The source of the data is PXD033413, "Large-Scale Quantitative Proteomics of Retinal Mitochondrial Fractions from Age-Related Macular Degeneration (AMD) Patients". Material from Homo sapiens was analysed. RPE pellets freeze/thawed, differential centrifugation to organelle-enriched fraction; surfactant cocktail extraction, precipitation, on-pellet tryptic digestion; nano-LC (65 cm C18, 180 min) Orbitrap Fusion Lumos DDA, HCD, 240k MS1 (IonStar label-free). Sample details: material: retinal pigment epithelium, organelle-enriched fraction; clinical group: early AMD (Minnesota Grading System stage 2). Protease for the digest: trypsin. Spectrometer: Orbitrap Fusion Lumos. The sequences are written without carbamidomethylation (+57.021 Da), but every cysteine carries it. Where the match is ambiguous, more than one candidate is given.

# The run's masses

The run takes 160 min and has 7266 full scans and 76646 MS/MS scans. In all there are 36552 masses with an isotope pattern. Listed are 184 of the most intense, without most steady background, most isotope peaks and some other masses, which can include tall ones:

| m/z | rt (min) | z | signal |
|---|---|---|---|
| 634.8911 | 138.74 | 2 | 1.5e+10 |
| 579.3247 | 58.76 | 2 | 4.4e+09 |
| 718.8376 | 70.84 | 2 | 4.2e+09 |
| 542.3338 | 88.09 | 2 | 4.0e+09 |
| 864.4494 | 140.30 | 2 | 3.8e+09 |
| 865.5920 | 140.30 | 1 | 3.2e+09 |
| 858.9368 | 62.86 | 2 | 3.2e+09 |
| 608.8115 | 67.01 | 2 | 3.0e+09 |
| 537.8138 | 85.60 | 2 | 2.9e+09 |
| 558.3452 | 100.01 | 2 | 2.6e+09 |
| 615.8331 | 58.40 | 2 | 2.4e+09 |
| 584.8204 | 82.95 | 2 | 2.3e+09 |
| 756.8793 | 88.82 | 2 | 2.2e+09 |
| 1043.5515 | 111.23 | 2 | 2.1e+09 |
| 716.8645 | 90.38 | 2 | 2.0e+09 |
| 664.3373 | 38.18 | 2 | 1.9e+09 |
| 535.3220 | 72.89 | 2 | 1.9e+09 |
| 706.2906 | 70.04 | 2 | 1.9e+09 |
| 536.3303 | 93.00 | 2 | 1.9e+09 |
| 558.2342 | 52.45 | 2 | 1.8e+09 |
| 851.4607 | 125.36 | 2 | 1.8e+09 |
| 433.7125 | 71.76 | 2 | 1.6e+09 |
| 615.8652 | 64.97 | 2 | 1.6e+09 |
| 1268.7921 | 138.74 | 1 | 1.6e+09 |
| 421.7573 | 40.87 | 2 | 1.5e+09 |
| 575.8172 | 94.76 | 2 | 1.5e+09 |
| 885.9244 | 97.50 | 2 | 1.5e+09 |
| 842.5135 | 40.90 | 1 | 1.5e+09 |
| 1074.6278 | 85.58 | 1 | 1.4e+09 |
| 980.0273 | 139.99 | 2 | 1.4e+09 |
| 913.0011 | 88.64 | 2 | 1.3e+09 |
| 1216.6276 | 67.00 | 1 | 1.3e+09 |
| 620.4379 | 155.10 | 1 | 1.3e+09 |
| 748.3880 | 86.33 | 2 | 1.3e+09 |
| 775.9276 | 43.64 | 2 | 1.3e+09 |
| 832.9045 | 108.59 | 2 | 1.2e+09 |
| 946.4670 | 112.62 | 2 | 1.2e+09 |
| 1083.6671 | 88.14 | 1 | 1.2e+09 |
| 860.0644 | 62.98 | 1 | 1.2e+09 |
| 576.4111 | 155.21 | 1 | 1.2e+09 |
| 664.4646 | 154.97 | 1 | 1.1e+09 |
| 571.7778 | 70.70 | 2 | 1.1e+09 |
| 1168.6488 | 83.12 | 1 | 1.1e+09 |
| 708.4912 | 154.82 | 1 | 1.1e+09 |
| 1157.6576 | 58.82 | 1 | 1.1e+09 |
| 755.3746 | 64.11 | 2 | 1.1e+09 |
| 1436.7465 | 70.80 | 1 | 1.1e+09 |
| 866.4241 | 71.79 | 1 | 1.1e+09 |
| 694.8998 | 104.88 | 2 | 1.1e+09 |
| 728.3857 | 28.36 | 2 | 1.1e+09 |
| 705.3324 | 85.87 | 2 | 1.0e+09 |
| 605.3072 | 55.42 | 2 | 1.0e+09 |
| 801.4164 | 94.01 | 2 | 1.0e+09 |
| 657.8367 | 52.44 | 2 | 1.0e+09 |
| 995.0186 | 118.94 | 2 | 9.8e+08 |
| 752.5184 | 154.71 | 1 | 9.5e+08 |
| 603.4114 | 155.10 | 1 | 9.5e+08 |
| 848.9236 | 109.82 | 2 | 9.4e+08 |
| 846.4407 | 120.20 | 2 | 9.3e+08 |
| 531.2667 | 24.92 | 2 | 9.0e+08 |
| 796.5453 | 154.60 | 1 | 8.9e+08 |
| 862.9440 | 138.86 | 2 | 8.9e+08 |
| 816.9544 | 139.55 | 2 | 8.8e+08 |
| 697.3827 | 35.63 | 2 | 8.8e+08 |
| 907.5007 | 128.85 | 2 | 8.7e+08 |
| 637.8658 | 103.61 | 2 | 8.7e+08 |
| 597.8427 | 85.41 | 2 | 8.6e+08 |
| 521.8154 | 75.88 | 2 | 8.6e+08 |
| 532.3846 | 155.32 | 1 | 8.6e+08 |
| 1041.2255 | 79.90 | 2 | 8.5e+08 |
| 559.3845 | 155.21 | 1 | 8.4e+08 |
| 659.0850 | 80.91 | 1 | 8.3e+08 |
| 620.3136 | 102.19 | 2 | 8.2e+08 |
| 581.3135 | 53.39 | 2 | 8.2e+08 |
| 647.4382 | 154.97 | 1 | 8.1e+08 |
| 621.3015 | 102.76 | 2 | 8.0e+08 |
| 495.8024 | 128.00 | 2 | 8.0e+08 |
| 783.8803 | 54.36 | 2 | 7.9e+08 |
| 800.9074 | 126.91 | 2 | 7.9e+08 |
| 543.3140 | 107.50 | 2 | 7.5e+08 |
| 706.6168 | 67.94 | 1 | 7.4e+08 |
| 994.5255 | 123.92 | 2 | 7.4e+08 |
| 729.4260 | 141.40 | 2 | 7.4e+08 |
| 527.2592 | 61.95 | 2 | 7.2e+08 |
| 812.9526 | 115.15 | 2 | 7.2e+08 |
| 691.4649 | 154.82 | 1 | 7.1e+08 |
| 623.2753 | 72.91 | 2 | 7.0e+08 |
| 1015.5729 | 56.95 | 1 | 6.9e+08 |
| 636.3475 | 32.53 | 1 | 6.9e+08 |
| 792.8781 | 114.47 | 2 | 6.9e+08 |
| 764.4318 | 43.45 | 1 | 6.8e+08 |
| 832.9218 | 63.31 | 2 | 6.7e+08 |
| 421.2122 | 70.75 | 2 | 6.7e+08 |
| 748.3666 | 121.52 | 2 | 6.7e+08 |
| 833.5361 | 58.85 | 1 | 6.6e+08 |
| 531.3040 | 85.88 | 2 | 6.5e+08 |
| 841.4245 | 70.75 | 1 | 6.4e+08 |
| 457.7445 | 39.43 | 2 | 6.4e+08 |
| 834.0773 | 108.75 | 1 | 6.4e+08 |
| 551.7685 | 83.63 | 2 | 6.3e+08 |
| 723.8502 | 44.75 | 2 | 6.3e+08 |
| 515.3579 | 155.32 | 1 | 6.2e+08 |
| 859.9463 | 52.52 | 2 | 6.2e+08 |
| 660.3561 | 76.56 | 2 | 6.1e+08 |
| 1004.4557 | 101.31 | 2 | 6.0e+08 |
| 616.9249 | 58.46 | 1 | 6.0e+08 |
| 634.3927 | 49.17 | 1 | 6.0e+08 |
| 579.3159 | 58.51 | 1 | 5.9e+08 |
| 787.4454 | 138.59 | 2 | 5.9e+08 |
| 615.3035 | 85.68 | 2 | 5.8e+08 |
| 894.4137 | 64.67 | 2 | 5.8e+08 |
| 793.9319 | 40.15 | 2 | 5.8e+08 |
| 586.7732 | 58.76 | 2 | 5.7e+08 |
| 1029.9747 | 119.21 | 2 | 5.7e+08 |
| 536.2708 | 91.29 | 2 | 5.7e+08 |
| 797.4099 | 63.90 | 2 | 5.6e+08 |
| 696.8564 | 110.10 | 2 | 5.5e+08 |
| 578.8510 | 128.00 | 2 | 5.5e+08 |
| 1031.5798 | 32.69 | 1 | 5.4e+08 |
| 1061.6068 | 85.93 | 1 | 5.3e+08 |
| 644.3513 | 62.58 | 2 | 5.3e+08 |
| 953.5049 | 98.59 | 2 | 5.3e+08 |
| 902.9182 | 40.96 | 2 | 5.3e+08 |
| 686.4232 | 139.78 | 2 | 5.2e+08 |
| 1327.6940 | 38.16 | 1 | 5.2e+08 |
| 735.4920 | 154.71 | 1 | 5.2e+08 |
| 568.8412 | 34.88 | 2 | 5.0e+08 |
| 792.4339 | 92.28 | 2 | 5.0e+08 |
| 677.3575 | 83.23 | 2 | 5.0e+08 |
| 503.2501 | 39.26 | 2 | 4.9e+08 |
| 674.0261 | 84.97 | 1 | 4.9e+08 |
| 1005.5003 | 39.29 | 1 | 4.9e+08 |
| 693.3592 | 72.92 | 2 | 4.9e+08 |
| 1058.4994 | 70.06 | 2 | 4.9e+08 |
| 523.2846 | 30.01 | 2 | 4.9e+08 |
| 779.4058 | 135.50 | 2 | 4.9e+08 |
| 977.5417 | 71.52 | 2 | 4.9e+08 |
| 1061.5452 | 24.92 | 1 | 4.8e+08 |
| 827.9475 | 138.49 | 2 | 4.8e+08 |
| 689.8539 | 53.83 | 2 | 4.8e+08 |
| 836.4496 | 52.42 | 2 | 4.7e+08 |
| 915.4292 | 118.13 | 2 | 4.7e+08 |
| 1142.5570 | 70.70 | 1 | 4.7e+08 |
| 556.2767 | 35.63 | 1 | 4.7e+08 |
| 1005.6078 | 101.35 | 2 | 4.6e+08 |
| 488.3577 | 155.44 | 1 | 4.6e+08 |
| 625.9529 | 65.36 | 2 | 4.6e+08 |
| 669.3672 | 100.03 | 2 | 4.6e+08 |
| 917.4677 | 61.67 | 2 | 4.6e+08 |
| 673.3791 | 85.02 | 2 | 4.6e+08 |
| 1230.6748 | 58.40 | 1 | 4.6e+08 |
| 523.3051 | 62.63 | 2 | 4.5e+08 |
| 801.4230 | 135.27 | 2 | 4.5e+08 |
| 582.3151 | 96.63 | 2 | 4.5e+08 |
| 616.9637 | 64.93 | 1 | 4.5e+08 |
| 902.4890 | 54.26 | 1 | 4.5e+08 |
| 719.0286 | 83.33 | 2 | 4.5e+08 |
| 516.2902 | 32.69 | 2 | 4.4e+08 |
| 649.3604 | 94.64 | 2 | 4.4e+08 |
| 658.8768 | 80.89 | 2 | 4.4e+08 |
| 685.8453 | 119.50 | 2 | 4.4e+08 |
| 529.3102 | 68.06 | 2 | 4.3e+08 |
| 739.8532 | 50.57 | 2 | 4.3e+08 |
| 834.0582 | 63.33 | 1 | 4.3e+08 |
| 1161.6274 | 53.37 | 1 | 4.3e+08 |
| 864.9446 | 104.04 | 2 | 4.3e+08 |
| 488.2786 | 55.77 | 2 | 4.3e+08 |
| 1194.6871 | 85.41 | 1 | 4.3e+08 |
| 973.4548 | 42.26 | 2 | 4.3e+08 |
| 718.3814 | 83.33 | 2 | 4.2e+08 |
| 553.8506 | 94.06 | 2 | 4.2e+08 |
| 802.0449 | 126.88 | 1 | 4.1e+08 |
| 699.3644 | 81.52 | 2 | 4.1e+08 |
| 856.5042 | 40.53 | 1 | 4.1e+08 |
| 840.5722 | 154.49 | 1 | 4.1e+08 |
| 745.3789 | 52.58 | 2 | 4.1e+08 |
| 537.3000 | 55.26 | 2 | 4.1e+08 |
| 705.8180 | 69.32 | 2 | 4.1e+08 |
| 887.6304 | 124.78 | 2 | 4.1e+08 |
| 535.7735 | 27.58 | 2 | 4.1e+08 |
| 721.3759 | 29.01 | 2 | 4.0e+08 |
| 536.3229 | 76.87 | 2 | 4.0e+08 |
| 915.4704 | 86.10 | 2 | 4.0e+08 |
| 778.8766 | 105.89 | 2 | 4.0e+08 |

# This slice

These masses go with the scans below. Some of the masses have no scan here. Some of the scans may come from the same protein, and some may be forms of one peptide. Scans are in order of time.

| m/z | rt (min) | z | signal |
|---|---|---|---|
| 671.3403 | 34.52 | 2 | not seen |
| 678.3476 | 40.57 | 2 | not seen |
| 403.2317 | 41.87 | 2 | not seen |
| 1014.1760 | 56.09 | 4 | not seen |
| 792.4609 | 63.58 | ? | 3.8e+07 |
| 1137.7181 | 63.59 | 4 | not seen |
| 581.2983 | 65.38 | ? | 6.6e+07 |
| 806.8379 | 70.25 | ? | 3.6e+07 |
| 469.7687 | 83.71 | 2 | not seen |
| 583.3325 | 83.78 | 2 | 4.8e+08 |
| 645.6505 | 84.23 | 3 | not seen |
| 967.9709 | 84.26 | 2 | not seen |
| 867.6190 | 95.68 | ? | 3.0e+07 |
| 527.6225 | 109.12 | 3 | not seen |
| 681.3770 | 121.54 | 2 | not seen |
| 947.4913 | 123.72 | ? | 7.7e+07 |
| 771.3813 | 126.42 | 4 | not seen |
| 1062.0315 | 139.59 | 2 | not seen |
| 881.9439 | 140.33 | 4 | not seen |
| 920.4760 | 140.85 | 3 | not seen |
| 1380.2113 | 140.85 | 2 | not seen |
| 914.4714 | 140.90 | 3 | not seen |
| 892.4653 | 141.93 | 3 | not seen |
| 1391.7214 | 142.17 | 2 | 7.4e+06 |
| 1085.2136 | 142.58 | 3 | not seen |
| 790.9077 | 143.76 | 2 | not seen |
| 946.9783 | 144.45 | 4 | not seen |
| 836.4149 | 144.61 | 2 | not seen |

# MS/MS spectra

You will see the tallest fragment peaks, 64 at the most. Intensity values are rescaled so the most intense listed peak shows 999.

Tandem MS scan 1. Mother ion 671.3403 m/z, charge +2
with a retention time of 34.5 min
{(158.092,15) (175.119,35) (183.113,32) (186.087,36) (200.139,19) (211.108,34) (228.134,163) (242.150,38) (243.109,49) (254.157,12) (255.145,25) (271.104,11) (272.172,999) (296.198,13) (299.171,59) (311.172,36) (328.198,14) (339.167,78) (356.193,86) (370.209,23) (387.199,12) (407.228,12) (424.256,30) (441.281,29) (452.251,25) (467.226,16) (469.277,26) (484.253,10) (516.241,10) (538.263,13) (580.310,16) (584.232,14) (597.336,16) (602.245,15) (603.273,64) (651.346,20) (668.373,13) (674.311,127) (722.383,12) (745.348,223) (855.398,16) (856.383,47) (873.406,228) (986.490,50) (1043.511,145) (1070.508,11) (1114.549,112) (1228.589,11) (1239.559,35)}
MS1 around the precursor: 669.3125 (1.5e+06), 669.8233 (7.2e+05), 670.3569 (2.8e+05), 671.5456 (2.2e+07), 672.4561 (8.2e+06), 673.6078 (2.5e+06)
ID: LNAGLQAASEDPR
Confidence: high
Protein: Retinol-binding protein 3 (RBP3, P10745)
Annotated peaks:
m/z 158.09: y1-NH3
m/z 175.12: y1
m/z 186.09: int. NA
m/z 200.14: a2
m/z 211.11: b2-NH3
m/z 228.13: b2
m/z 242.15: int. LQ
m/z 243.11: int. NAG
m/z 255.15: y2-NH3
m/z 272.17: y2
m/z 299.17: b3
m/z 328.20: a4
m/z 339.17: b4-NH3
m/z 356.19: b4
m/z 370.21: int. AGLQ
m/z 387.20: y3
m/z 441.28: a5
m/z 452.25: b5-NH3
m/z 469.28: b5
m/z 516.24: y4
m/z 580.31: b6-NH3
m/z 597.34: b6
m/z 603.27: y5
m/z 651.35: b7-NH3
m/z 668.37: b7
m/z 674.31: y6
m/z 722.38: b8-NH3
m/z 745.35: y7
m/z 855.40: y8-H2O
m/z 856.38: y8-NH3
m/z 873.41: y8
m/z 986.49: y9
m/z 1043.51: y10
m/z 1070.51: b11
m/z 1114.55: y11
m/z 1228.59: y12

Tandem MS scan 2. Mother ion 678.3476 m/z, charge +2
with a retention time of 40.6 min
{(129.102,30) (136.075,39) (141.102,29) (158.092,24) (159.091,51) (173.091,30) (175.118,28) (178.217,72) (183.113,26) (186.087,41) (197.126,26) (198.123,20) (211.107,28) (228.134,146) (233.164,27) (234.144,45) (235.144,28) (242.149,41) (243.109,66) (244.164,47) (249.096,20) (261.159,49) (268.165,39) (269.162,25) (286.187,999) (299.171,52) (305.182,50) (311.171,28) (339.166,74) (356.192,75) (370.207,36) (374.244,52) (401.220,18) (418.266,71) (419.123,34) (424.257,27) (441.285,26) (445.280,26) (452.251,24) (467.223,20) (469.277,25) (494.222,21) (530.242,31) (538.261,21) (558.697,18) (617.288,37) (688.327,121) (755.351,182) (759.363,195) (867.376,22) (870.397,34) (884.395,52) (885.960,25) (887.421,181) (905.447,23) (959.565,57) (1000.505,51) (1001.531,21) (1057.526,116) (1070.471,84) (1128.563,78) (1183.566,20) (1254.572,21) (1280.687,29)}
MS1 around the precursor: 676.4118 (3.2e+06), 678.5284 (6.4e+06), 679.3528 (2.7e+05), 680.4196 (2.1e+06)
Against scan 1, this peptide measures about 14.01 Da heavier. Shared peaks include scan 1's b2, b3, b4 and b5. Moved by the same mass: that scan's y2 to 286.19, y5 to 617.29, y6 to 688.33, y7 to 759.36, y8 to 887.42.
ID: LNAGLQAASEDPR(me)
Confidence: low
Protein: Retinol-binding protein 3 (RBP3, P10745), if the peptide is right
Annotated peaks:
m/z 158.09: int. NA-CO
m/z 186.09: int. NA
m/z 211.11: b2-NH3
m/z 228.13: b2
m/z 242.15: int. LQ
m/z 243.11: int. NAG
m/z 269.16: y2-NH3
m/z 286.19: y2
m/z 299.17: b3
m/z 339.17: b4-NH3
m/z 356.19: b4
m/z 370.21: int. AGLQ
m/z 441.29: a5
m/z 452.25: b5-NH3
m/z 469.28: b5
m/z 617.29: y5
m/z 688.33: y6
m/z 759.36: y7
m/z 870.40: y8-NH3
m/z 887.42: y8
m/z 1000.51: y9
m/z 1057.53: y10
m/z 1128.56: y11

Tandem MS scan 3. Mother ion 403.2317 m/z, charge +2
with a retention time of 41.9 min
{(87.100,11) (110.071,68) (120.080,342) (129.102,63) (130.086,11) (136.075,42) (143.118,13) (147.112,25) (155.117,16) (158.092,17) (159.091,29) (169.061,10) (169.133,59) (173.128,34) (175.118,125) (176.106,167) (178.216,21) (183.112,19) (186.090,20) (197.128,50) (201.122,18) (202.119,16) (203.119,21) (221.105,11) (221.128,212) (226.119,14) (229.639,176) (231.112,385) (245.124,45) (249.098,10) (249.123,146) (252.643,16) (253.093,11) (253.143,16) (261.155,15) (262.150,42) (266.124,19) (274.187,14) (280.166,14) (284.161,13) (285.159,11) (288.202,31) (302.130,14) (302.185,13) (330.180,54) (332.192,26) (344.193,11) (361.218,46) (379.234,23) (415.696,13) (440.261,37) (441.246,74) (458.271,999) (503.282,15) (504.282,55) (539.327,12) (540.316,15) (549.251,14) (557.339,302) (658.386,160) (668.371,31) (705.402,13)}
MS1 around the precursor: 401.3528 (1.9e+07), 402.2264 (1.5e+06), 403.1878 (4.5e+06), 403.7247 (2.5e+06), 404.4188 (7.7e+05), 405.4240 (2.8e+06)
ID: FTVPVSR
Confidence: high
Protein: Retinol-binding protein 3 (RBP3, P10745)
Annotated peaks:
m/z 120.08: F immonium
m/z 158.09: y1-NH3
m/z 169.13: int. VP-CO
m/z 173.13: int. TV-CO
m/z 175.12: y1
m/z 183.11: int. TV-H2O
m/z 197.13: int. VP
m/z 201.12: int. TV
m/z 221.13: a2
m/z 229.64: y4++
m/z 231.11: b2-H2O
m/z 245.12: y2-NH3
m/z 249.12: b2
m/z 262.15: y2
m/z 284.16: int. PVS
m/z 330.18: b3-H2O
m/z 344.19: y3-NH3
m/z 361.22: y3
m/z 440.26: y4-H2O
m/z 441.25: y4-NH3
m/z 458.27: y4
m/z 539.33: y5-H2O
m/z 540.32: y5-NH3
m/z 557.34: y5
m/z 658.39: y6

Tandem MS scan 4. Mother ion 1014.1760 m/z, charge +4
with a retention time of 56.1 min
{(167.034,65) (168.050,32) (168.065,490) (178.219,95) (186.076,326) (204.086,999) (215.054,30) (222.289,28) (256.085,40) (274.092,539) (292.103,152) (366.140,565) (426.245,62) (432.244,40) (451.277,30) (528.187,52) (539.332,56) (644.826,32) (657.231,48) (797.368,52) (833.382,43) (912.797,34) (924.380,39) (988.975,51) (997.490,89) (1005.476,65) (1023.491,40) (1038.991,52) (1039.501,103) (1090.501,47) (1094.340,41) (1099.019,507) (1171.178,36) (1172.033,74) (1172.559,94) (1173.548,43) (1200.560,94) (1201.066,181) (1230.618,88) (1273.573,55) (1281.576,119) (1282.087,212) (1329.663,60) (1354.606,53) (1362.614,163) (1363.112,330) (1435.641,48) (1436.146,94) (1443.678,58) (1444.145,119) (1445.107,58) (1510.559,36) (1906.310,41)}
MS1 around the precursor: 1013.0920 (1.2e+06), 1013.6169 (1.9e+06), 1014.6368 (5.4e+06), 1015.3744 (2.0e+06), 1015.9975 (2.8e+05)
ID: TN(HexNAc4Hex5Fuc1NeuAc1)ITQEHFSHMELPGPR
Confidence: fairly high
Protein: Retinol-binding protein 3 (RBP3, P10745)
Annotated peaks:
m/z 168.07: ox HexNAc-2H2O
m/z 186.08: ox HexNAc-H2O
m/z 204.09: ox HexNAc
m/z 274.09: ox NeuAc-H2O
m/z 292.10: ox NeuAc
m/z 366.14: ox HexHexNAc
m/z 426.25: y4
m/z 528.19: ox Hex2HexNAc
m/z 539.33: y5
m/z 657.23: ox HexHexNAcNeuAc
m/z 833.38: b14++
m/z 997.49: Y0++
m/z 1005.48: y9-H2O
m/z 1023.49: y9
m/z 1099.02: Y1++
m/z 1172.03: Y1+Fuc++
m/z 1200.56: Y2++
m/z 1201.07: Y2++ isotope
m/z 1273.57: Y2+Fuc++
m/z 1281.58: Y3++
m/z 1282.09: Y3++ isotope
m/z 1362.61: Y4++
m/z 1363.11: Y4++ isotope

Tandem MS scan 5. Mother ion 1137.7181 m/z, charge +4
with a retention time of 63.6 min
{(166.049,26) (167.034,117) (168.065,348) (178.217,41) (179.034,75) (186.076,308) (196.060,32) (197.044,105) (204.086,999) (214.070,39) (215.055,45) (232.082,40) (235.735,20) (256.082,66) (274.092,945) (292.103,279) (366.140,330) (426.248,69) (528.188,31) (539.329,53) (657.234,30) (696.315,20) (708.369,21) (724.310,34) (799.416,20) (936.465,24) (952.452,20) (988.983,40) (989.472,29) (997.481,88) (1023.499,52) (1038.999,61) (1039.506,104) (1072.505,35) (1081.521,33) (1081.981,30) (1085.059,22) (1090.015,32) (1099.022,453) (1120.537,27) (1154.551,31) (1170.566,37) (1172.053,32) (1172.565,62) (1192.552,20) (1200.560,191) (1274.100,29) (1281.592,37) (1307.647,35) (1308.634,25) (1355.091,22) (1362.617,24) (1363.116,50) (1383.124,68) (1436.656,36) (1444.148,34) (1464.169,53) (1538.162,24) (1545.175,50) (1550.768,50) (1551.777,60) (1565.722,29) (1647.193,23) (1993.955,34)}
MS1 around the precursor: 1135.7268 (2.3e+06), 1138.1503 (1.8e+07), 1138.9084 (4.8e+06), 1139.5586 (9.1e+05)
ID: TN(HexNAc5Hex5Fuc1NeuAc2)ITQEHFSHMELPGPR
Confidence: fairly high
Protein: Retinol-binding protein 3 (RBP3, P10745)
Annotated peaks:
m/z 168.07: ox HexNAc-2H2O
m/z 186.08: ox HexNAc-H2O
m/z 204.09: ox HexNAc
m/z 274.09: ox NeuAc-H2O
m/z 292.10: ox NeuAc
m/z 366.14: ox HexHexNAc
m/z 426.25: y4
m/z 528.19: ox Hex2HexNAc
m/z 539.33: y5
m/z 657.23: ox HexHexNAcNeuAc
m/z 799.42: y7
m/z 936.47: y8
m/z 997.48: Y0++
m/z 1023.50: y9
m/z 1099.02: Y1++
m/z 1170.57: y10
m/z 1172.05: Y1+Fuc++
m/z 1172.57: Y1+Fuc++ isotope
m/z 1200.56: Y2++
m/z 1281.59: Y3++
m/z 1307.65: y11
m/z 1362.62: Y4++
m/z 1363.12: Y4++ isotope
m/z 1436.66: y12
m/z 1993.96: Y0

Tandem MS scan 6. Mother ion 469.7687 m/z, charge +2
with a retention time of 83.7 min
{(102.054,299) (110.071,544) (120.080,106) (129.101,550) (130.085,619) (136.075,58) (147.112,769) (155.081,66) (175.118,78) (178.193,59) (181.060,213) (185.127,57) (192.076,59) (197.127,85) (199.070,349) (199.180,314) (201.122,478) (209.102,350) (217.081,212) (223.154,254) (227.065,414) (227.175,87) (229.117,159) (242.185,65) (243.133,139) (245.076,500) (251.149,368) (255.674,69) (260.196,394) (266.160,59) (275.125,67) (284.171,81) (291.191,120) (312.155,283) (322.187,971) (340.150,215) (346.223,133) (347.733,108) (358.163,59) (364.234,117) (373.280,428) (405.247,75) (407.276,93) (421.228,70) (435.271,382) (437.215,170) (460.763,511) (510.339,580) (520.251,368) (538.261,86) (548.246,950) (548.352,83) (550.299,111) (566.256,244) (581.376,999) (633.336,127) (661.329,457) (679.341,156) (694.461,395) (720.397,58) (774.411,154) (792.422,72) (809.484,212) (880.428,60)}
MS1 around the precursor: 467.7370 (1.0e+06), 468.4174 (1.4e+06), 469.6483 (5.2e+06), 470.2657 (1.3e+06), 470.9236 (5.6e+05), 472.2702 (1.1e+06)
ID: EDIAHILK
Confidence: high
Protein: Retinol-binding protein 3 (RBP3, P10745)
Annotated peaks:
m/z 102.05: a1
m/z 110.07: H immonium
m/z 129.10: y1-H2O
m/z 130.09: y1-NH3
m/z 147.11: y1
m/z 185.13: int. IA
m/z 199.18: int. IL-CO
m/z 201.12: int. DI-CO
m/z 209.10: int. AH
m/z 217.08: a2
m/z 223.15: int. HI-CO
m/z 227.07: b2-H2O
m/z 227.18: int. IL
m/z 229.12: int. DI
m/z 242.19: y2-H2O
m/z 245.08: b2
m/z 251.15: int. HI
m/z 255.67: y4++
m/z 260.20: y2
m/z 291.19: y5++
m/z 322.19: int. IAH
m/z 340.15: b3-H2O
m/z 347.73: y6++
m/z 358.16: b3
m/z 364.23: int. HIL
m/z 373.28: y3
m/z 405.25: y7++
m/z 435.27: int. IAHI
m/z 437.22: int. DIAH
m/z 460.76: p-H2O++
m/z 510.34: y4
m/z 538.26: a5
m/z 548.25: b5-H2O
m/z 566.26: b5
m/z 581.38: y5
m/z 661.33: b6-H2O
m/z 679.34: b6
m/z 694.46: y6
m/z 774.41: b7-H2O
m/z 792.42: b7
m/z 809.48: y7

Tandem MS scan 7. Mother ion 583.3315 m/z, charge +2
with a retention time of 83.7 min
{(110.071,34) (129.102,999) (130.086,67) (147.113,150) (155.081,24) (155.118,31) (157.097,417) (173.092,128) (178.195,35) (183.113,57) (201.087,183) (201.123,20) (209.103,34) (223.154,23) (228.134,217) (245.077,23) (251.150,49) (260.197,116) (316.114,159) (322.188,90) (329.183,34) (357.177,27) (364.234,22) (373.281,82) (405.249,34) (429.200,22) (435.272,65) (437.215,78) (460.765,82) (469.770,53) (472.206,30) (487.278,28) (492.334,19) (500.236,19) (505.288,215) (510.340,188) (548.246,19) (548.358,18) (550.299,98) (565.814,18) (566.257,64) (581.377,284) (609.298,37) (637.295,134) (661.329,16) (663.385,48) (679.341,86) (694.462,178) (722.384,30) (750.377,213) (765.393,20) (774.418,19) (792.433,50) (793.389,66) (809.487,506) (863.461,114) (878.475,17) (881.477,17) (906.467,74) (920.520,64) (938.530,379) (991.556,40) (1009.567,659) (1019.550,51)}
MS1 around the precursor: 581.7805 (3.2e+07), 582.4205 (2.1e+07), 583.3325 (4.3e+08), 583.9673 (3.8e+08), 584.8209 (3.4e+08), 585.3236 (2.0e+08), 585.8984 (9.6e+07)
Relative to scan 6, the neutral mass is about 227.13 Da heavier. Shared peaks include scan 6's y1, y2, y3, y4, y5, y6, y7 and y7++. Moved by the same mass: scan 6's b2 to 472.21 (b5 here), b5 to 793.39 (b8 here), b6 to 906.47 (b9 here), b7 to 1019.55 (b10 here).
ID: GVAEDIAHILK
Confidence: high
Protein: Retinol-binding protein 3 (RBP3, P10745)
Annotated peaks:
m/z 110.07: H immonium
m/z 129.10: a2
m/z 130.09: y1-NH3
m/z 147.11: y1
m/z 157.10: b2
m/z 173.09: int. AE-CO
m/z 201.09: int. AE
m/z 209.10: int. AH
m/z 223.15: int. HI-CO
m/z 228.13: b3
m/z 245.08: int. ED
m/z 251.15: int. HI
m/z 260.20: y2
m/z 316.11: int. AED
m/z 322.19: int. IAH
m/z 329.18: a4
m/z 357.18: b4
m/z 364.23: int. HIL
m/z 373.28: y3
m/z 405.25: y7++
m/z 429.20: int. AEDI
m/z 435.27: int. IAHI
m/z 437.22: int. DIAH
m/z 460.77: y8-H2O++
m/z 469.77: y8++
m/z 472.21: b5
m/z 505.29: y9++
m/z 510.34: y4
m/z 581.38: y5
m/z 694.46: y6
m/z 765.39: a8
m/z 793.39: b8
m/z 809.49: y7
m/z 878.48: a9
m/z 906.47: b9
m/z 920.52: y8-H2O
m/z 938.53: y8
m/z 991.56: y9-H2O
m/z 1009.57: y9
m/z 1019.55: b10

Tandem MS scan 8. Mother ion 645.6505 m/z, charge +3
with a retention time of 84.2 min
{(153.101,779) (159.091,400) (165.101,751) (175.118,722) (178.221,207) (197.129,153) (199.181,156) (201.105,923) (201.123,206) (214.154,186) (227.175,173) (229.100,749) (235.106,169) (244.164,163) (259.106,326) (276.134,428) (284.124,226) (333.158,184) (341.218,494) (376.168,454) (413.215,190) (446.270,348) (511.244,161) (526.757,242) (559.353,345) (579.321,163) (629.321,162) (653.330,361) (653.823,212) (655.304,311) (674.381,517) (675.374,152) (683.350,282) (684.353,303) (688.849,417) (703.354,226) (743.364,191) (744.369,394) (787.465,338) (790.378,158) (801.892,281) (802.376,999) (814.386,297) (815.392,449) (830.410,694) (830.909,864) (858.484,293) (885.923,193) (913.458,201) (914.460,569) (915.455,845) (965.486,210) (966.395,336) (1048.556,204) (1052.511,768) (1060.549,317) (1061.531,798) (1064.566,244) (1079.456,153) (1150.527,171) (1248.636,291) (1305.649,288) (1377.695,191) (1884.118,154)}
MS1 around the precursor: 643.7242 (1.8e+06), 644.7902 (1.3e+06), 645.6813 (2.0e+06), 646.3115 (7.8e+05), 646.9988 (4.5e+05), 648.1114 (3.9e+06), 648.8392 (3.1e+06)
ID: FQGPEAGPVHLFTTYDR
Confidence: high
Protein: Retinol-binding protein 3 (RBP3, P10745)
Annotated peaks:
m/z 175.12: y1
m/z 259.11: b2-NH3
m/z 276.13: b2
m/z 284.12: int. GPE
m/z 333.16: b3
m/z 526.76: y8++
m/z 653.33: y11++
m/z 655.30: y5
m/z 688.85: y12++
m/z 744.37: y13-H2O++
m/z 801.89: y14++
m/z 802.38: y6
m/z 814.39: b15-H2O++
m/z 830.41: y15++
m/z 830.91: y15++ isotope
m/z 885.92: y16-NH3++
m/z 915.46: y7
m/z 1052.51: y8
m/z 1248.64: y10
m/z 1305.65: y11

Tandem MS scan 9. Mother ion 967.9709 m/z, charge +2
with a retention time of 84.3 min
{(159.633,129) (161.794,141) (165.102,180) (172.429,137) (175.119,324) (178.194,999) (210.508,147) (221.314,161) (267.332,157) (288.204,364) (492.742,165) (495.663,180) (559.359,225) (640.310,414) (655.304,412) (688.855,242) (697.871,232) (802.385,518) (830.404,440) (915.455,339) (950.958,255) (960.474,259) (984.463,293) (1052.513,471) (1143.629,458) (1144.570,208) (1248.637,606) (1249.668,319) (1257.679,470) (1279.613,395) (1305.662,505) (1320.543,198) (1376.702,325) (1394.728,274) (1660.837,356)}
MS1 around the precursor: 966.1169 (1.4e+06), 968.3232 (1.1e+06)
The same neutral mass as scan 8, in a different charge state and at about the same time. Shared peaks include that scan's y5, y6, y7, y8, y10, y11, y12++ and y15++.
ID: FQGPEAGPVHLFTTYDR
Confidence: high
Protein: Retinol-binding protein 3 (RBP3, P10745)
Annotated peaks:
m/z 175.12: y1
m/z 655.30: y5
m/z 688.86: y12++
m/z 802.39: y6
m/z 830.40: y15++
m/z 915.46: y7
m/z 1052.51: y8
m/z 1248.64: y10
m/z 1305.66: y11
m/z 1376.70: y12

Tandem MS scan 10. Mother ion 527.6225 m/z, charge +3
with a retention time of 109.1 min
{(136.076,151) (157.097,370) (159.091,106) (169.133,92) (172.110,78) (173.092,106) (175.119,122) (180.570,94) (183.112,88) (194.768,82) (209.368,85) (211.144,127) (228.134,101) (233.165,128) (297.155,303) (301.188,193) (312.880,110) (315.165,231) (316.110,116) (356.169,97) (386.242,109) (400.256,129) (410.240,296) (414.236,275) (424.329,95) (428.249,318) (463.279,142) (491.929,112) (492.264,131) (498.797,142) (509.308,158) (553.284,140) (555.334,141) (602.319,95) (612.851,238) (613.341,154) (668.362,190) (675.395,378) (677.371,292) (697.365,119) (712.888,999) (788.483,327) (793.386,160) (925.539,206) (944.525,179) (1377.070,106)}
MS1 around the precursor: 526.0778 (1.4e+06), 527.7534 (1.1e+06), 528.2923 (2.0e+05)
Against scan 7, this peptide measures about 415.20 Da heavier. Recurring here: scan 7's b2, b3 and b8. Shifted by that mass, divided by the ion's charge: scan 7's y2 to 675.40 (y5 here), y3 to 788.48 (y6 here), y4 to 925.54 (y7 here), y7++ to 612.85 (y10++ here), y8++ to 677.37 (y11++ here).
ID: GVAEDIAHILKQMR
Confidence: high
Protein: Retinol-binding protein 3 (RBP3, P10745)
Annotated peaks:
m/z 157.10: b2
m/z 175.12: y1
m/z 228.13: b3
m/z 463.28: y7++
m/z 498.80: y8++
m/z 555.33: y9++
m/z 612.85: y10++
m/z 668.36: y11-H2O++
m/z 675.40: y5
m/z 677.37: y11++
m/z 712.89: y12++
m/z 788.48: y6
m/z 793.39: b8
m/z 925.54: y7

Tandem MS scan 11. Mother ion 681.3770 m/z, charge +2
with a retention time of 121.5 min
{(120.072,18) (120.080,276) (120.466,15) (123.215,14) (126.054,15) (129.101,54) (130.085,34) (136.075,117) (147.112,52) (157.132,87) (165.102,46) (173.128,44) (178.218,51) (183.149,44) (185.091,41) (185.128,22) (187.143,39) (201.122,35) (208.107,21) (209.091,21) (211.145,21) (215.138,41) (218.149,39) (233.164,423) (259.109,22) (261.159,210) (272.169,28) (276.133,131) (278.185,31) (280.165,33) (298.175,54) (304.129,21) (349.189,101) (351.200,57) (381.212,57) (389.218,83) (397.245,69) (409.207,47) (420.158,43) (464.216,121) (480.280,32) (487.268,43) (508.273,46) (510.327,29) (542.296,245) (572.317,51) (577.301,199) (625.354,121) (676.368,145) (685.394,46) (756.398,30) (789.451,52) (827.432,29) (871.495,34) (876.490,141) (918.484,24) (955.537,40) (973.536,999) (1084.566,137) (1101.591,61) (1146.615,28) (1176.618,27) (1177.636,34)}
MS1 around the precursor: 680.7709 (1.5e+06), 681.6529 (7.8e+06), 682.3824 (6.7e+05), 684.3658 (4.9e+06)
ID: LFQPSLVLDMAK
Confidence: high
Protein: Retinol-binding protein 3 (RBP3, P10745)
Annotated peaks:
m/z 120.08: F immonium
m/z 129.10: y1-H2O
m/z 130.09: y1-NH3
m/z 147.11: y1
m/z 185.09: int. PS
m/z 201.12: y2-NH3
m/z 218.15: y2
m/z 233.16: a2
m/z 261.16: b2
m/z 276.13: int. FQ
m/z 280.17: int. PSL-H2O
m/z 298.18: int. PSL
m/z 349.19: y3
m/z 389.22: b3
m/z 397.25: int. PSLV
m/z 464.22: y4
m/z 487.27: y9++
m/z 510.33: int. PSLVL
m/z 542.30: y10-H2O++
m/z 577.30: y5
m/z 625.35: int. PSLVLD
m/z 676.37: y6
m/z 789.45: y7
m/z 876.49: y8
m/z 973.54: y9
m/z 1084.57: y10-NH3
m/z 1101.59: y10

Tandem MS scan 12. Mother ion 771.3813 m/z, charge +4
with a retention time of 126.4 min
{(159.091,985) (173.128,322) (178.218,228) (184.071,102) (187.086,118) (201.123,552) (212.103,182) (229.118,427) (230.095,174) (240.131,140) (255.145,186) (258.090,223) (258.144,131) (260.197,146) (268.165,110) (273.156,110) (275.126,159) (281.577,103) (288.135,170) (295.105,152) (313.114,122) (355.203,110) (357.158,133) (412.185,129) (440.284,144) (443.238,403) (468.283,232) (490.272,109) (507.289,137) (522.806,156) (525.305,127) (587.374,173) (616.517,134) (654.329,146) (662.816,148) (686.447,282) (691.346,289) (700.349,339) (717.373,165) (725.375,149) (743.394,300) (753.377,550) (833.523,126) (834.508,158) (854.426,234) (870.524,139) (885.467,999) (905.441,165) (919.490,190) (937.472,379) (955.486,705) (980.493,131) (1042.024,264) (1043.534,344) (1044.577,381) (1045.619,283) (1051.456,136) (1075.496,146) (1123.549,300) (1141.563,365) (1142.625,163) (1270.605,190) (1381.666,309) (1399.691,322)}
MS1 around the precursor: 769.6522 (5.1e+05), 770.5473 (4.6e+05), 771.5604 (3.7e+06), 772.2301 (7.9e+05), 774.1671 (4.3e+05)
ID: SLGPLGGGSQTWEGSGVLPCVGTPAEQALEK
Confidence: fairly high
Protein: Retinol-binding protein 3 (RBP3, P10745)
Annotated peaks:
m/z 159.09: W immonium
m/z 173.13: a2
m/z 201.12: b2
m/z 230.10: int. PC-CO
m/z 240.13: b3-H2O
m/z 258.09: int. PC
m/z 258.14: b3
m/z 268.17: int. LGP
m/z 288.14: int. TW
m/z 355.20: b4
m/z 357.16: int. PCV
m/z 440.28: a5
m/z 443.24: y8++
m/z 468.28: b5
m/z 507.29: b6-H2O
m/z 525.31: b6
m/z 691.35: y13-H2O++
m/z 700.35: y13++
m/z 717.37: y6
m/z 854.43: b10
m/z 885.47: y8
m/z 937.47: b11-H2O
m/z 955.49: b11
m/z 1043.53: y10
m/z 1123.55: b12-H2O
m/z 1141.56: b12
m/z 1270.61: b13
m/z 1381.67: y13-H2O
m/z 1399.69: y13

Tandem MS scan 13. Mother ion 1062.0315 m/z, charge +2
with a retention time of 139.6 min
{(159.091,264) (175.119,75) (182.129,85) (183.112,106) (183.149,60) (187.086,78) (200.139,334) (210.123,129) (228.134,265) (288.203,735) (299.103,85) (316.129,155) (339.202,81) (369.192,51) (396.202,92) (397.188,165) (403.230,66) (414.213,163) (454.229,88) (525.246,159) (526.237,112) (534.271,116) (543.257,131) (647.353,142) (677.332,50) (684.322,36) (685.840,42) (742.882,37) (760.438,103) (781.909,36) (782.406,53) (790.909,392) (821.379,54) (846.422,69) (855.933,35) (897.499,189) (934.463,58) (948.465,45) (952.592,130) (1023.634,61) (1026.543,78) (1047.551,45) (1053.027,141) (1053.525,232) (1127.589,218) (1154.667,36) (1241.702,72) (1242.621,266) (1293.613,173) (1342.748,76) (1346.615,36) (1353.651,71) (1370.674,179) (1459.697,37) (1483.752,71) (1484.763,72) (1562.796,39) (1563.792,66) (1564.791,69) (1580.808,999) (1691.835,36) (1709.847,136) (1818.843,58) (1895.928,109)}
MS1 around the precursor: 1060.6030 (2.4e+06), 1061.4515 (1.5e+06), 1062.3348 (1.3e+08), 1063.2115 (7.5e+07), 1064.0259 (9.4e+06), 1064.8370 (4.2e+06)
ID: QVWEPLQDTEHLIMDLR
Confidence: high
Protein: Retinol-binding protein 3 (RBP3, P10745)
Annotated peaks:
m/z 159.09: W immonium
m/z 175.12: y1
m/z 200.14: a2
m/z 210.12: b2-H2O
m/z 228.13: b2
m/z 288.20: y2
m/z 316.13: int. WE
m/z 339.20: int. PLQ
m/z 396.20: b3-H2O
m/z 397.19: b3-NH3
m/z 403.23: y3
m/z 414.21: b3
m/z 454.23: int. PLQD
m/z 525.25: b4-H2O
m/z 534.27: y4
m/z 543.26: b4
m/z 647.35: y5
m/z 677.33: y11-NH3++
m/z 684.32: int. PLQDTE
m/z 685.84: y11++
m/z 760.44: y6
m/z 781.91: y13-H2O++
m/z 782.41: y13-H2O++ isotope
m/z 790.91: y13++
m/z 846.42: y14-H2O++
m/z 897.50: y7
m/z 948.47: y15++
m/z 1026.54: y8
m/z 1053.03: p-H2O++
m/z 1053.53: p-NH3++
m/z 1127.59: y9
m/z 1242.62: y10
m/z 1353.65: y11-NH3
m/z 1370.67: y11
m/z 1459.70: b12-NH3
m/z 1483.75: y12
m/z 1484.76: y12 isotope
m/z 1562.80: y13-H2O
m/z 1563.79: y13-NH3
m/z 1564.79: y13-NH3 isotope
m/z 1580.81: y13
m/z 1691.84: y14-H2O
m/z 1709.85: y14
m/z 1818.84: b15-NH3
m/z 1895.93: y15
Likely co-fragmented peptide: LALQQDLTSMAPGLVIQAVR (2+), giving y9 952.59, y10 1023.63, y11 1154.67, y12 1241.70, y13 1342.75

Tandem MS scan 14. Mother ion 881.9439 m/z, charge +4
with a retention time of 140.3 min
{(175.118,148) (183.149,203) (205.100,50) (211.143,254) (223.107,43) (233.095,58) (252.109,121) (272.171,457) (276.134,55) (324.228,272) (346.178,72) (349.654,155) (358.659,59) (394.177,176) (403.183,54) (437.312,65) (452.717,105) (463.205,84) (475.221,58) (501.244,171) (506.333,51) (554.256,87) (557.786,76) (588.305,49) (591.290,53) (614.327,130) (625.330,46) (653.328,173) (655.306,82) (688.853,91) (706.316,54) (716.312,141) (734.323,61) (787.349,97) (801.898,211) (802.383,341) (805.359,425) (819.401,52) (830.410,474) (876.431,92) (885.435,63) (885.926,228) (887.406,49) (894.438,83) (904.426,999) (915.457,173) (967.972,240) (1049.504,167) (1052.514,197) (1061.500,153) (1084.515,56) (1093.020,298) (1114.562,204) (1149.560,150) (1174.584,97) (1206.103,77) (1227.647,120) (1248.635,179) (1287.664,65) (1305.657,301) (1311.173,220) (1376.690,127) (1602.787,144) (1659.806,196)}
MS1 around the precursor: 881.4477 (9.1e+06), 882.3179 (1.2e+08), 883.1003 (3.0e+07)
Compared with scan 8, this peptide measures about 1589.82 Da heavier. The peaks in common include scan 8's y7, y8, y10, y11, y11++, y12++, y14++ and y15++.
ID: HNPGGPSSAVPLLLSYFQGPEAGPVHLFTTYDR
Confidence: high
Protein: Retinol-binding protein 3 (RBP3, P10745)
Annotated peaks:
m/z 175.12: y1
m/z 183.15: int. PL-CO
m/z 211.14: int. PL
m/z 252.11: b2
m/z 276.13: int. FQ
m/z 324.23: int. PLL
m/z 358.66: b8-H2O++
m/z 394.18: b9-H2O++
m/z 403.18: b9++
m/z 437.31: int. PLLL
m/z 452.72: b10++
m/z 463.21: b5
m/z 501.24: b11++
m/z 554.26: y4
m/z 557.79: b12++
m/z 614.33: b13++
m/z 653.33: y11++
m/z 655.31: y5
m/z 688.85: y12++
m/z 716.31: b8-H2O
m/z 734.32: b8
m/z 787.35: b9-H2O
m/z 801.90: y14++
m/z 805.36: b9
m/z 830.41: y15++
m/z 876.43: a10
m/z 885.44: y16-H2O++
m/z 885.93: y16-NH3++
m/z 887.41: b10-NH3
m/z 894.44: y16++
m/z 904.43: b10
m/z 915.46: y7
m/z 967.97: y17++
m/z 1049.50: y18++
m/z 1052.51: y8
m/z 1084.52: y19-NH3++
m/z 1093.02: y19++
m/z 1114.56: b12
m/z 1149.56: y20++
m/z 1206.10: y21++
m/z 1227.65: b13
m/z 1248.64: y10
m/z 1305.66: y11
m/z 1311.17: y23++
m/z 1376.69: y12
m/z 1602.79: y14
m/z 1659.81: y15

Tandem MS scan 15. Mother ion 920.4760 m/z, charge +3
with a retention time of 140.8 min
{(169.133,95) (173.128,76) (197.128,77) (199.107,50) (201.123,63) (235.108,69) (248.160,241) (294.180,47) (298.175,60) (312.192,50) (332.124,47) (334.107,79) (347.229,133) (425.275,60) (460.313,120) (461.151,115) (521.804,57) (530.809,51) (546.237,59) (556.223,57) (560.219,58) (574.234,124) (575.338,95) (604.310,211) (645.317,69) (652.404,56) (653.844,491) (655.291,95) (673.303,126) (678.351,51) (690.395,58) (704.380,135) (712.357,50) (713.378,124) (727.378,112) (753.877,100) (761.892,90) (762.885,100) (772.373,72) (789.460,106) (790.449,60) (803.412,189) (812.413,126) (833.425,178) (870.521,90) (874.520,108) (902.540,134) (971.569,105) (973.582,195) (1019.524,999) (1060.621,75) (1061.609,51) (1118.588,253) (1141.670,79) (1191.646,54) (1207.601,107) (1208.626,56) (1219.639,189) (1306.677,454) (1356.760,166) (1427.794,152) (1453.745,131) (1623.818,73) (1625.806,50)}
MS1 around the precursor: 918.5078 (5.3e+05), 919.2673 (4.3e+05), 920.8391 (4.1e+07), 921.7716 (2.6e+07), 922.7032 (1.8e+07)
ID: VPTLLQHLASMDFSTVVSEEDLVTK
Confidence: high
Protein: Retinol-binding protein 3 (RBP3, P10745)
Annotated peaks:
m/z 169.13: a2
m/z 173.13: int. TV-CO
m/z 197.13: b2
m/z 199.11: int. PT
m/z 201.12: int. TV
m/z 235.11: int. FS
m/z 248.16: y2
m/z 294.18: int. PTL-H2O
m/z 298.18: b3
m/z 312.19: int. PTL
m/z 334.11: int. SMD
m/z 347.23: y3
m/z 425.28: int. PTLL
m/z 460.31: y4
m/z 461.15: int. SEED
m/z 521.80: b10-H2O++
m/z 530.81: b10++
m/z 575.34: y5
m/z 652.40: b6
m/z 653.84: b12++
m/z 690.40: int. PTLLQH
m/z 704.38: y6
m/z 727.38: b13++
m/z 761.89: b14-H2O++
m/z 789.46: b7
m/z 812.41: b15-H2O++
m/z 833.43: y7
m/z 902.54: b8
m/z 973.58: b9
m/z 1019.52: y9
m/z 1060.62: b10
m/z 1118.59: y10
m/z 1191.65: b11
m/z 1219.64: y11
m/z 1306.68: b12
m/z 1453.75: b13
m/z 1623.82: b15-H2O

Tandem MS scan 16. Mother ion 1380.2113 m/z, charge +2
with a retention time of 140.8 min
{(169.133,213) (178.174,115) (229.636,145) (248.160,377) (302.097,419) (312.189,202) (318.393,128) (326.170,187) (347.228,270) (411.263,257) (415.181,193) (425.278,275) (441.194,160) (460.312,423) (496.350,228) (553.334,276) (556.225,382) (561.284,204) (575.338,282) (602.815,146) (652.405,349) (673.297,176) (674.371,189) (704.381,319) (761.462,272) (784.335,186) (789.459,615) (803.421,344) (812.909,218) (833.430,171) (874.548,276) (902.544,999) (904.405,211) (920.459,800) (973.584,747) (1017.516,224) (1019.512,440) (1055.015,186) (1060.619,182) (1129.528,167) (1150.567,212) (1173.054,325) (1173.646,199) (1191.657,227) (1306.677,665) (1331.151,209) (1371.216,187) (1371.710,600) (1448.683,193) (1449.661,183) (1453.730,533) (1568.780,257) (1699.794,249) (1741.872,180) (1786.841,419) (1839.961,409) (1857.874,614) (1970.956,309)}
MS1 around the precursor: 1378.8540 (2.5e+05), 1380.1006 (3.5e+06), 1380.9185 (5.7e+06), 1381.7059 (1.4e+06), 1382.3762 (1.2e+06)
Same neutral mass as scan 15, in a different charge state and at about the same time. Shared peaks include that scan's b13, y2, y3, y4, y5, y6, y7 and y9.
ID: VPTLLQHLASMDFSTVVSEEDLVTK
Confidence: high
Protein: Retinol-binding protein 3 (RBP3, P10745)
Annotated peaks:
m/z 169.13: a2
m/z 248.16: y2
m/z 312.19: int. PTL
m/z 347.23: y3
m/z 411.26: b4
m/z 425.28: int. PTLL
m/z 460.31: y4
m/z 553.33: int. PTLLQ
m/z 575.34: y5
m/z 652.41: b6
m/z 704.38: y6
m/z 761.46: a7
m/z 789.46: b7
m/z 812.91: b15-NH3++
m/z 833.43: y7
m/z 874.55: a8
m/z 902.54: b8
m/z 920.46: y8
m/z 973.58: b9
m/z 1019.51: y9
m/z 1060.62: b10
m/z 1150.57: b21++
m/z 1173.65: b11-H2O
m/z 1191.66: b11
m/z 1306.68: b12
m/z 1371.22: p-H2O++
m/z 1371.71: p-NH3++
m/z 1453.73: b13
m/z 1568.78: y14
m/z 1699.79: y15
m/z 1786.84: y16
m/z 1839.96: b17
m/z 1857.87: y17
m/z 1970.96: y18
Likely co-fragmented peptide: DGELPVEDDIDLSDVELDDLGKDEL (2+), giving b3 302.10, b4 415.18, y5 561.28, y6 674.37

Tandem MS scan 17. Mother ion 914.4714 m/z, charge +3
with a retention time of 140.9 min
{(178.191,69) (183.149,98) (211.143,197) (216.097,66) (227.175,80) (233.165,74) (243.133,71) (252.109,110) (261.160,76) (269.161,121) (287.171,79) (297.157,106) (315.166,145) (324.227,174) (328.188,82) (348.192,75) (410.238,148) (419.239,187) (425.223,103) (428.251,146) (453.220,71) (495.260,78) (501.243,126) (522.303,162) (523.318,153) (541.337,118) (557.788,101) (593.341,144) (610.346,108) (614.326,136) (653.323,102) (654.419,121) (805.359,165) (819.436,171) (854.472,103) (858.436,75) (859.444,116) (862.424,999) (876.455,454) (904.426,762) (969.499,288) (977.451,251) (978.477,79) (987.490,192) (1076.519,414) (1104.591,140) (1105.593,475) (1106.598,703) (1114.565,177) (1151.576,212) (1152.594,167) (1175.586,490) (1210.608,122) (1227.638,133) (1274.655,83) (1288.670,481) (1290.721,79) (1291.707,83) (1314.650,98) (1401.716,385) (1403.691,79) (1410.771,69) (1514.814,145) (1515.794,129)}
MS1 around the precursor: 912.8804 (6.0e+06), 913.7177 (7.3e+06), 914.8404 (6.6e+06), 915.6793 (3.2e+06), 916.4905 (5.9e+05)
Compared with scan 14, this peptide measures about 783.35 Da lighter. The peaks in common include scan 14's b2, b9, b10, b11++, b12, b12++, b13 and b13++. Shifted by that mass: scan 14's y8 to 269.16 (y2 here), y11 to 522.30 (y5 here), y12 to 593.34 (y6 here), y14 to 819.44 (y8 here), y15 to 876.46 (y9 here).
ID: HNPGGPSSAVPLLLSYFQGPEAGPVHL
Confidence: high
Protein: Retinol-binding protein 3 (RBP3, P10745)
Annotated peaks:
m/z 252.11: b2
m/z 269.16: y2
m/z 324.23: int. PLL
m/z 501.24: b11++
m/z 522.30: y5
m/z 557.79: b12++
m/z 593.34: y6
m/z 614.33: b13++
m/z 805.36: b9
m/z 819.44: y8
m/z 876.46: y9
m/z 904.43: b10
m/z 987.49: y10-NH3
m/z 1114.57: b12
m/z 1151.58: y11
m/z 1227.64: b13
m/z 1314.65: y12

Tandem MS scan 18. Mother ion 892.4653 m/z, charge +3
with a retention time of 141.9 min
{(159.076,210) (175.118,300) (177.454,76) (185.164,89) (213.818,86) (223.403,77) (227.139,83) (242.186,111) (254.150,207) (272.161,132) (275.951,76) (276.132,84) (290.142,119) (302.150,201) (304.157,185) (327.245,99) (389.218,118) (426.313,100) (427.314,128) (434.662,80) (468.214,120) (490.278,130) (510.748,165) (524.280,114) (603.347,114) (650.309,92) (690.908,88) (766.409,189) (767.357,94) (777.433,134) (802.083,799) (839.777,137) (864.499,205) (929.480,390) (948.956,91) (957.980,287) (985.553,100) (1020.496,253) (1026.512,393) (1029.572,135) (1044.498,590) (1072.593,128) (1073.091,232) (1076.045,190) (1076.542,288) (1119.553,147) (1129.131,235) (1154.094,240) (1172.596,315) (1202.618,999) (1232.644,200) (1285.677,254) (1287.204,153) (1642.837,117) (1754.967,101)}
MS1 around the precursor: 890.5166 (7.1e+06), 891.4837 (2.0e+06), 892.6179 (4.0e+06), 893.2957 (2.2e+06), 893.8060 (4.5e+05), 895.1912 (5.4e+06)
ID: SALPGVVHCLQEVLKDYYTLVDR
Confidence: high
Protein: Retinol-binding protein 3 (RBP3, P10745)
Annotated peaks:
m/z 159.08: b2
m/z 175.12: y1
m/z 242.19: int. LK
m/z 254.15: b3-H2O
m/z 272.16: b3
m/z 290.14: y2
m/z 389.22: y3
m/z 490.28: int. PGVVH
m/z 603.35: y5
m/z 650.31: int. PGVVHC
m/z 766.41: y6
m/z 802.08: y20+++
m/z 839.78: y21+++
m/z 929.48: y7
m/z 957.98: y15++
m/z 1026.51: y16++
m/z 1044.50: y8
m/z 1076.05: y17++
m/z 1076.54: y17++ isotope
m/z 1154.09: y19++
m/z 1172.60: y9
m/z 1202.62: y20++
m/z 1285.68: y10

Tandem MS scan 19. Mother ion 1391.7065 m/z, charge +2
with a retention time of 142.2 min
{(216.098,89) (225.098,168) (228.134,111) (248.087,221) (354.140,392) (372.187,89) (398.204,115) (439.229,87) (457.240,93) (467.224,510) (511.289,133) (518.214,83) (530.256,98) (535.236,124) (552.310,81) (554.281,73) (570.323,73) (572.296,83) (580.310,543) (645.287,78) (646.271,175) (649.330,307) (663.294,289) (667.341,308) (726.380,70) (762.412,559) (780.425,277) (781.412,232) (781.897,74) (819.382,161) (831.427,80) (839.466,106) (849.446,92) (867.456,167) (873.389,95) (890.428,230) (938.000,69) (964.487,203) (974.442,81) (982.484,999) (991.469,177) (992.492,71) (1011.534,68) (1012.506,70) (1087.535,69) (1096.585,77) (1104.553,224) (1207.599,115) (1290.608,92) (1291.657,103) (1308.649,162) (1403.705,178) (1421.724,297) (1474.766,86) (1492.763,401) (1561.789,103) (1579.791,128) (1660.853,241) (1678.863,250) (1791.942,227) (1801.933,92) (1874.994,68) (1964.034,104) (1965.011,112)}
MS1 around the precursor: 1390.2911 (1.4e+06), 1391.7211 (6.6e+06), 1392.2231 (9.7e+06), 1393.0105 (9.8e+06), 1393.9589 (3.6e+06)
ID: SHEILSISDPQTLASVLTAGVQSSLND
Confidence: high
Protein: Retinol-binding protein 3 (RBP3, P10745)
Annotated peaks:
m/z 216.10: int. QS
m/z 225.10: b2
m/z 228.13: int. VQ
m/z 248.09: y2
m/z 354.14: b3
m/z 372.19: int. GVQS
m/z 439.23: a4
m/z 467.22: b4
m/z 511.29: int. PQTLA
m/z 518.21: y5-NH3
m/z 535.24: y5
m/z 552.31: a5
m/z 580.31: b5
m/z 645.29: y6-H2O
m/z 646.27: y6-NH3
m/z 649.33: b6-H2O
m/z 663.29: y6
m/z 667.34: b6
m/z 762.41: b7-H2O
m/z 780.43: b7
m/z 819.38: y8
m/z 831.43: b16-NH3++
m/z 839.47: a8
m/z 849.45: b8-H2O
m/z 867.46: b8
m/z 873.39: y9-NH3
m/z 890.43: y9
m/z 938.00: b18-H2O++
m/z 974.44: y10-NH3
m/z 982.48: b9
m/z 991.47: y10
m/z 1087.54: y11-NH3
m/z 1104.55: y11
m/z 1207.60: b11
m/z 1308.65: b12
m/z 1403.71: b13-H2O
m/z 1421.72: b13
m/z 1474.77: y15
m/z 1492.76: b14
m/z 1561.79: b15-H2O
m/z 1579.79: b15
m/z 1660.85: b16-H2O
m/z 1678.86: b16
m/z 1791.94: b17
m/z 1874.99: b18-H2O
m/z 1964.03: b19

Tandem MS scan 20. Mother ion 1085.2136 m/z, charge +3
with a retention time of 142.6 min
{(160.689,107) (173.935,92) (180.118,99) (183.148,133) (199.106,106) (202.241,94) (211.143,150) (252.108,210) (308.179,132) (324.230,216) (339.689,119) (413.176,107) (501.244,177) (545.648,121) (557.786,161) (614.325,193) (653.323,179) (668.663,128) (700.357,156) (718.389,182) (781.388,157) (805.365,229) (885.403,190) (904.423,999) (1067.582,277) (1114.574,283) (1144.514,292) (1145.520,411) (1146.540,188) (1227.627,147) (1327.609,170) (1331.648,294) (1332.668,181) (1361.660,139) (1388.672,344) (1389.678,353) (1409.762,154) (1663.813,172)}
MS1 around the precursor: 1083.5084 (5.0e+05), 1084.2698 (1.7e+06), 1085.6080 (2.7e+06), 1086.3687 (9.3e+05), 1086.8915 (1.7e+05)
Against scan 14, this peptide measures about 271.13 Da lighter. The peaks in common include that scan's b2, b9, b10, b11++, b12, b12++, b13 and b13++. Shifted by that mass: that scan's y8 to 781.39 (y6 here), y14 to 1331.65 (y12 here), y15 to 1388.67 (y13 here).
ID: HNPGGPSSAVPLLLSYFQGPEAGPVHLFTTY
Confidence: fairly high
Protein: Retinol-binding protein 3 (RBP3, P10745)
Annotated peaks:
m/z 183.15: int. PL-CO
m/z 211.14: int. PL
m/z 252.11: b2
m/z 324.23: int. PLL
m/z 501.24: b11++
m/z 557.79: b12++
m/z 614.33: b13++
m/z 781.39: y6
m/z 805.37: b9
m/z 904.42: b10
m/z 1114.57: b12
m/z 1227.63: b13
m/z 1331.65: y12
m/z 1388.67: y13
m/z 1389.68: y13 isotope
m/z 1409.76: b15-H2O
m/z 1663.81: y15

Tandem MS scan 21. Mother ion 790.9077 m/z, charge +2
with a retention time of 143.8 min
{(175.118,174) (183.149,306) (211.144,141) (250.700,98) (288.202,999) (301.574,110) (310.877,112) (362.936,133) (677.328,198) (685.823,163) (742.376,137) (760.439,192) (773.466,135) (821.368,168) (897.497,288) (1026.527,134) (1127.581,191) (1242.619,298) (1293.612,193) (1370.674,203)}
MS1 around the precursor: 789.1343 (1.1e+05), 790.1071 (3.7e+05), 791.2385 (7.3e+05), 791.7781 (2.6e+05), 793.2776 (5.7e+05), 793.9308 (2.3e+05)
Against scan 13, the neutral mass is about 542.25 Da lighter. Shared peaks include that scan's y1, y2, y6, y7, y8, y9, y10 and y11.
ID: PLQDTEHLIMDLR
Confidence: high
Protein: Retinol-binding protein 3 (RBP3, P10745)
Annotated peaks:
m/z 175.12: y1
m/z 183.15: a2
m/z 211.14: b2
m/z 288.20: y2
m/z 677.33: y11-NH3++
m/z 742.38: y12++
m/z 760.44: y6
m/z 821.37: b7
m/z 897.50: y7
m/z 1026.53: y8
m/z 1127.58: y9
m/z 1242.62: y10
m/z 1293.61: b11
m/z 1370.67: y11

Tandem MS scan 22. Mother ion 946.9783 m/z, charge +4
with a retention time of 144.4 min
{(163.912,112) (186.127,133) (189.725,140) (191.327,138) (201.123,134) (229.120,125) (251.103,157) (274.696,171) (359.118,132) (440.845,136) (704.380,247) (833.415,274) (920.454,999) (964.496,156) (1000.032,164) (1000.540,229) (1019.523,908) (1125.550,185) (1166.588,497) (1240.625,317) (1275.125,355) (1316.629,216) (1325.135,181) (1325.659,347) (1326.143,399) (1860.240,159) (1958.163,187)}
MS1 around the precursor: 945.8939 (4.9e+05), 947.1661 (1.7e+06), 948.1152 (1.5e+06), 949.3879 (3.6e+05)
Relative to scan 16, this peptide measures about 1025.48 Da heavier. Recurring here: scan 16's y6, y7, y8 and y9.
ID: DYYTLVDRVPTLLQHLASMDFSTVVSEEDLVTK
Confidence: low
Protein: Retinol-binding protein 3 (RBP3, P10745), if the peptide is right
Annotated peaks:
m/z 201.12: int. TV
m/z 251.10: a2
m/z 704.38: y6
m/z 833.42: y7
m/z 920.45: y8
m/z 1000.03: b17++
m/z 1000.54: b17++ isotope
m/z 1019.52: y9
m/z 1125.55: b9
m/z 1166.59: b20++
m/z 1275.13: b22-NH3++

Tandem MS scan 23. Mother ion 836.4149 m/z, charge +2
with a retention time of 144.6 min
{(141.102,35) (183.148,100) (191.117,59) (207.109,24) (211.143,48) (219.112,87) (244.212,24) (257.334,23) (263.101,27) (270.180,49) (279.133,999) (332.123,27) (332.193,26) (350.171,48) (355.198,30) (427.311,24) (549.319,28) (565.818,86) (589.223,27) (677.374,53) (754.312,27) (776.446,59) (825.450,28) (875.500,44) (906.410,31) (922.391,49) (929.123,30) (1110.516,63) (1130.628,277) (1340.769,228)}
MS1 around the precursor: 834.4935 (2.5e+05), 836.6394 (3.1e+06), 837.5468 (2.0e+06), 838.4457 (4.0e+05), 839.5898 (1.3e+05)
ID: FDSFADASVLGVLAPY
Confidence: fairly high
Protein: Retinol-binding protein 3 (RBP3, P10745)
Annotated peaks:
m/z 191.12: int. FA-CO
m/z 219.11: int. FA
m/z 263.10: b2
m/z 270.18: int. VLG
m/z 279.13: y2
m/z 332.12: b3-H2O
m/z 350.17: y3
m/z 754.31: b7
m/z 922.39: b9-H2O
m/z 1110.52: b11

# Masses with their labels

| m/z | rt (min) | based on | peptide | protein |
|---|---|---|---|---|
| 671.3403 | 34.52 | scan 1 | LNAGLQAASEDPR | RBP3 |
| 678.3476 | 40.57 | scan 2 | LNAGLQAASEDPR(me) (uncertain) | RBP3, if the peptide is right |
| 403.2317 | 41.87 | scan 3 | FTVPVSR | RBP3 |
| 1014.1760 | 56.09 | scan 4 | TN(HexNAc4Hex5Fuc1NeuAc1)ITQEHFSHMELPGPR | RBP3 |
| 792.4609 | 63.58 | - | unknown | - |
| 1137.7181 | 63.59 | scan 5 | TN(HexNAc5Hex5Fuc1NeuAc2)ITQEHFSHMELPGPR | RBP3 |
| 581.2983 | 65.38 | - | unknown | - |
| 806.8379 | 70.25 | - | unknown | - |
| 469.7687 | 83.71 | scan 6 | EDIAHILK | RBP3 |
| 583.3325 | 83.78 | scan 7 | GVAEDIAHILK | RBP3 |
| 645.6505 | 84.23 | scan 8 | FQGPEAGPVHLFTTYDR | RBP3 |
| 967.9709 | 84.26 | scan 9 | FQGPEAGPVHLFTTYDR | RBP3 |
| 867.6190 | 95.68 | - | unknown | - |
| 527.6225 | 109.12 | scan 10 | GVAEDIAHILKQMR | RBP3 |
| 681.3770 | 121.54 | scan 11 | LFQPSLVLDMAK | RBP3 |
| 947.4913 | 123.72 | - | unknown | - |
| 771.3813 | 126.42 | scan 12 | SLGPLGGGSQTWEGSGVLPCVGTPAEQALEK | RBP3 |
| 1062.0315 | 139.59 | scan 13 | QVWEPLQDTEHLIMDLR | RBP3 |
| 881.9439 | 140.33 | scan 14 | HNPGGPSSAVPLLLSYFQGPEAGPVHLFTTYDR | RBP3 |
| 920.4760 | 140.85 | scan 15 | VPTLLQHLASMDFSTVVSEEDLVTK | RBP3 |
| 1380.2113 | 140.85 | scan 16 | VPTLLQHLASMDFSTVVSEEDLVTK | RBP3 |
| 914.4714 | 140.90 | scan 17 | HNPGGPSSAVPLLLSYFQGPEAGPVHL | RBP3 |
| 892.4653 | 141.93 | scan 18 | SALPGVVHCLQEVLKDYYTLVDR | RBP3 |
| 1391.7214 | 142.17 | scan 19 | SHEILSISDPQTLASVLTAGVQSSLND | RBP3 |
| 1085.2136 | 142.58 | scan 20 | HNPGGPSSAVPLLLSYFQGPEAGPVHLFTTY | RBP3 |
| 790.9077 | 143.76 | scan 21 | PLQDTEHLIMDLR | RBP3 |
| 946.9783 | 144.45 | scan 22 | DYYTLVDRVPTLLQHLASMDFSTVVSEEDLVTK (uncertain) | RBP3, if the peptide is right |
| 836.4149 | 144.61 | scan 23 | FDSFADASVLGVLAPY | RBP3 |

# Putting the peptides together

- Scans 1, 3, 4, 5, 6, 7, 8, 9, 10, 11, 12, 13, 14, 15, 16, 17, 18, 19, 20, 21 and 23: 18 peptides of Retinol-binding protein 3 (RBP3, P10745). These scans cover residues 22-33, 58-84, 237-250, 278-315, 324-384, 444-459, 463-512 and 514-530 of its 1247 residues. Scans 2 and 22 may belong here too.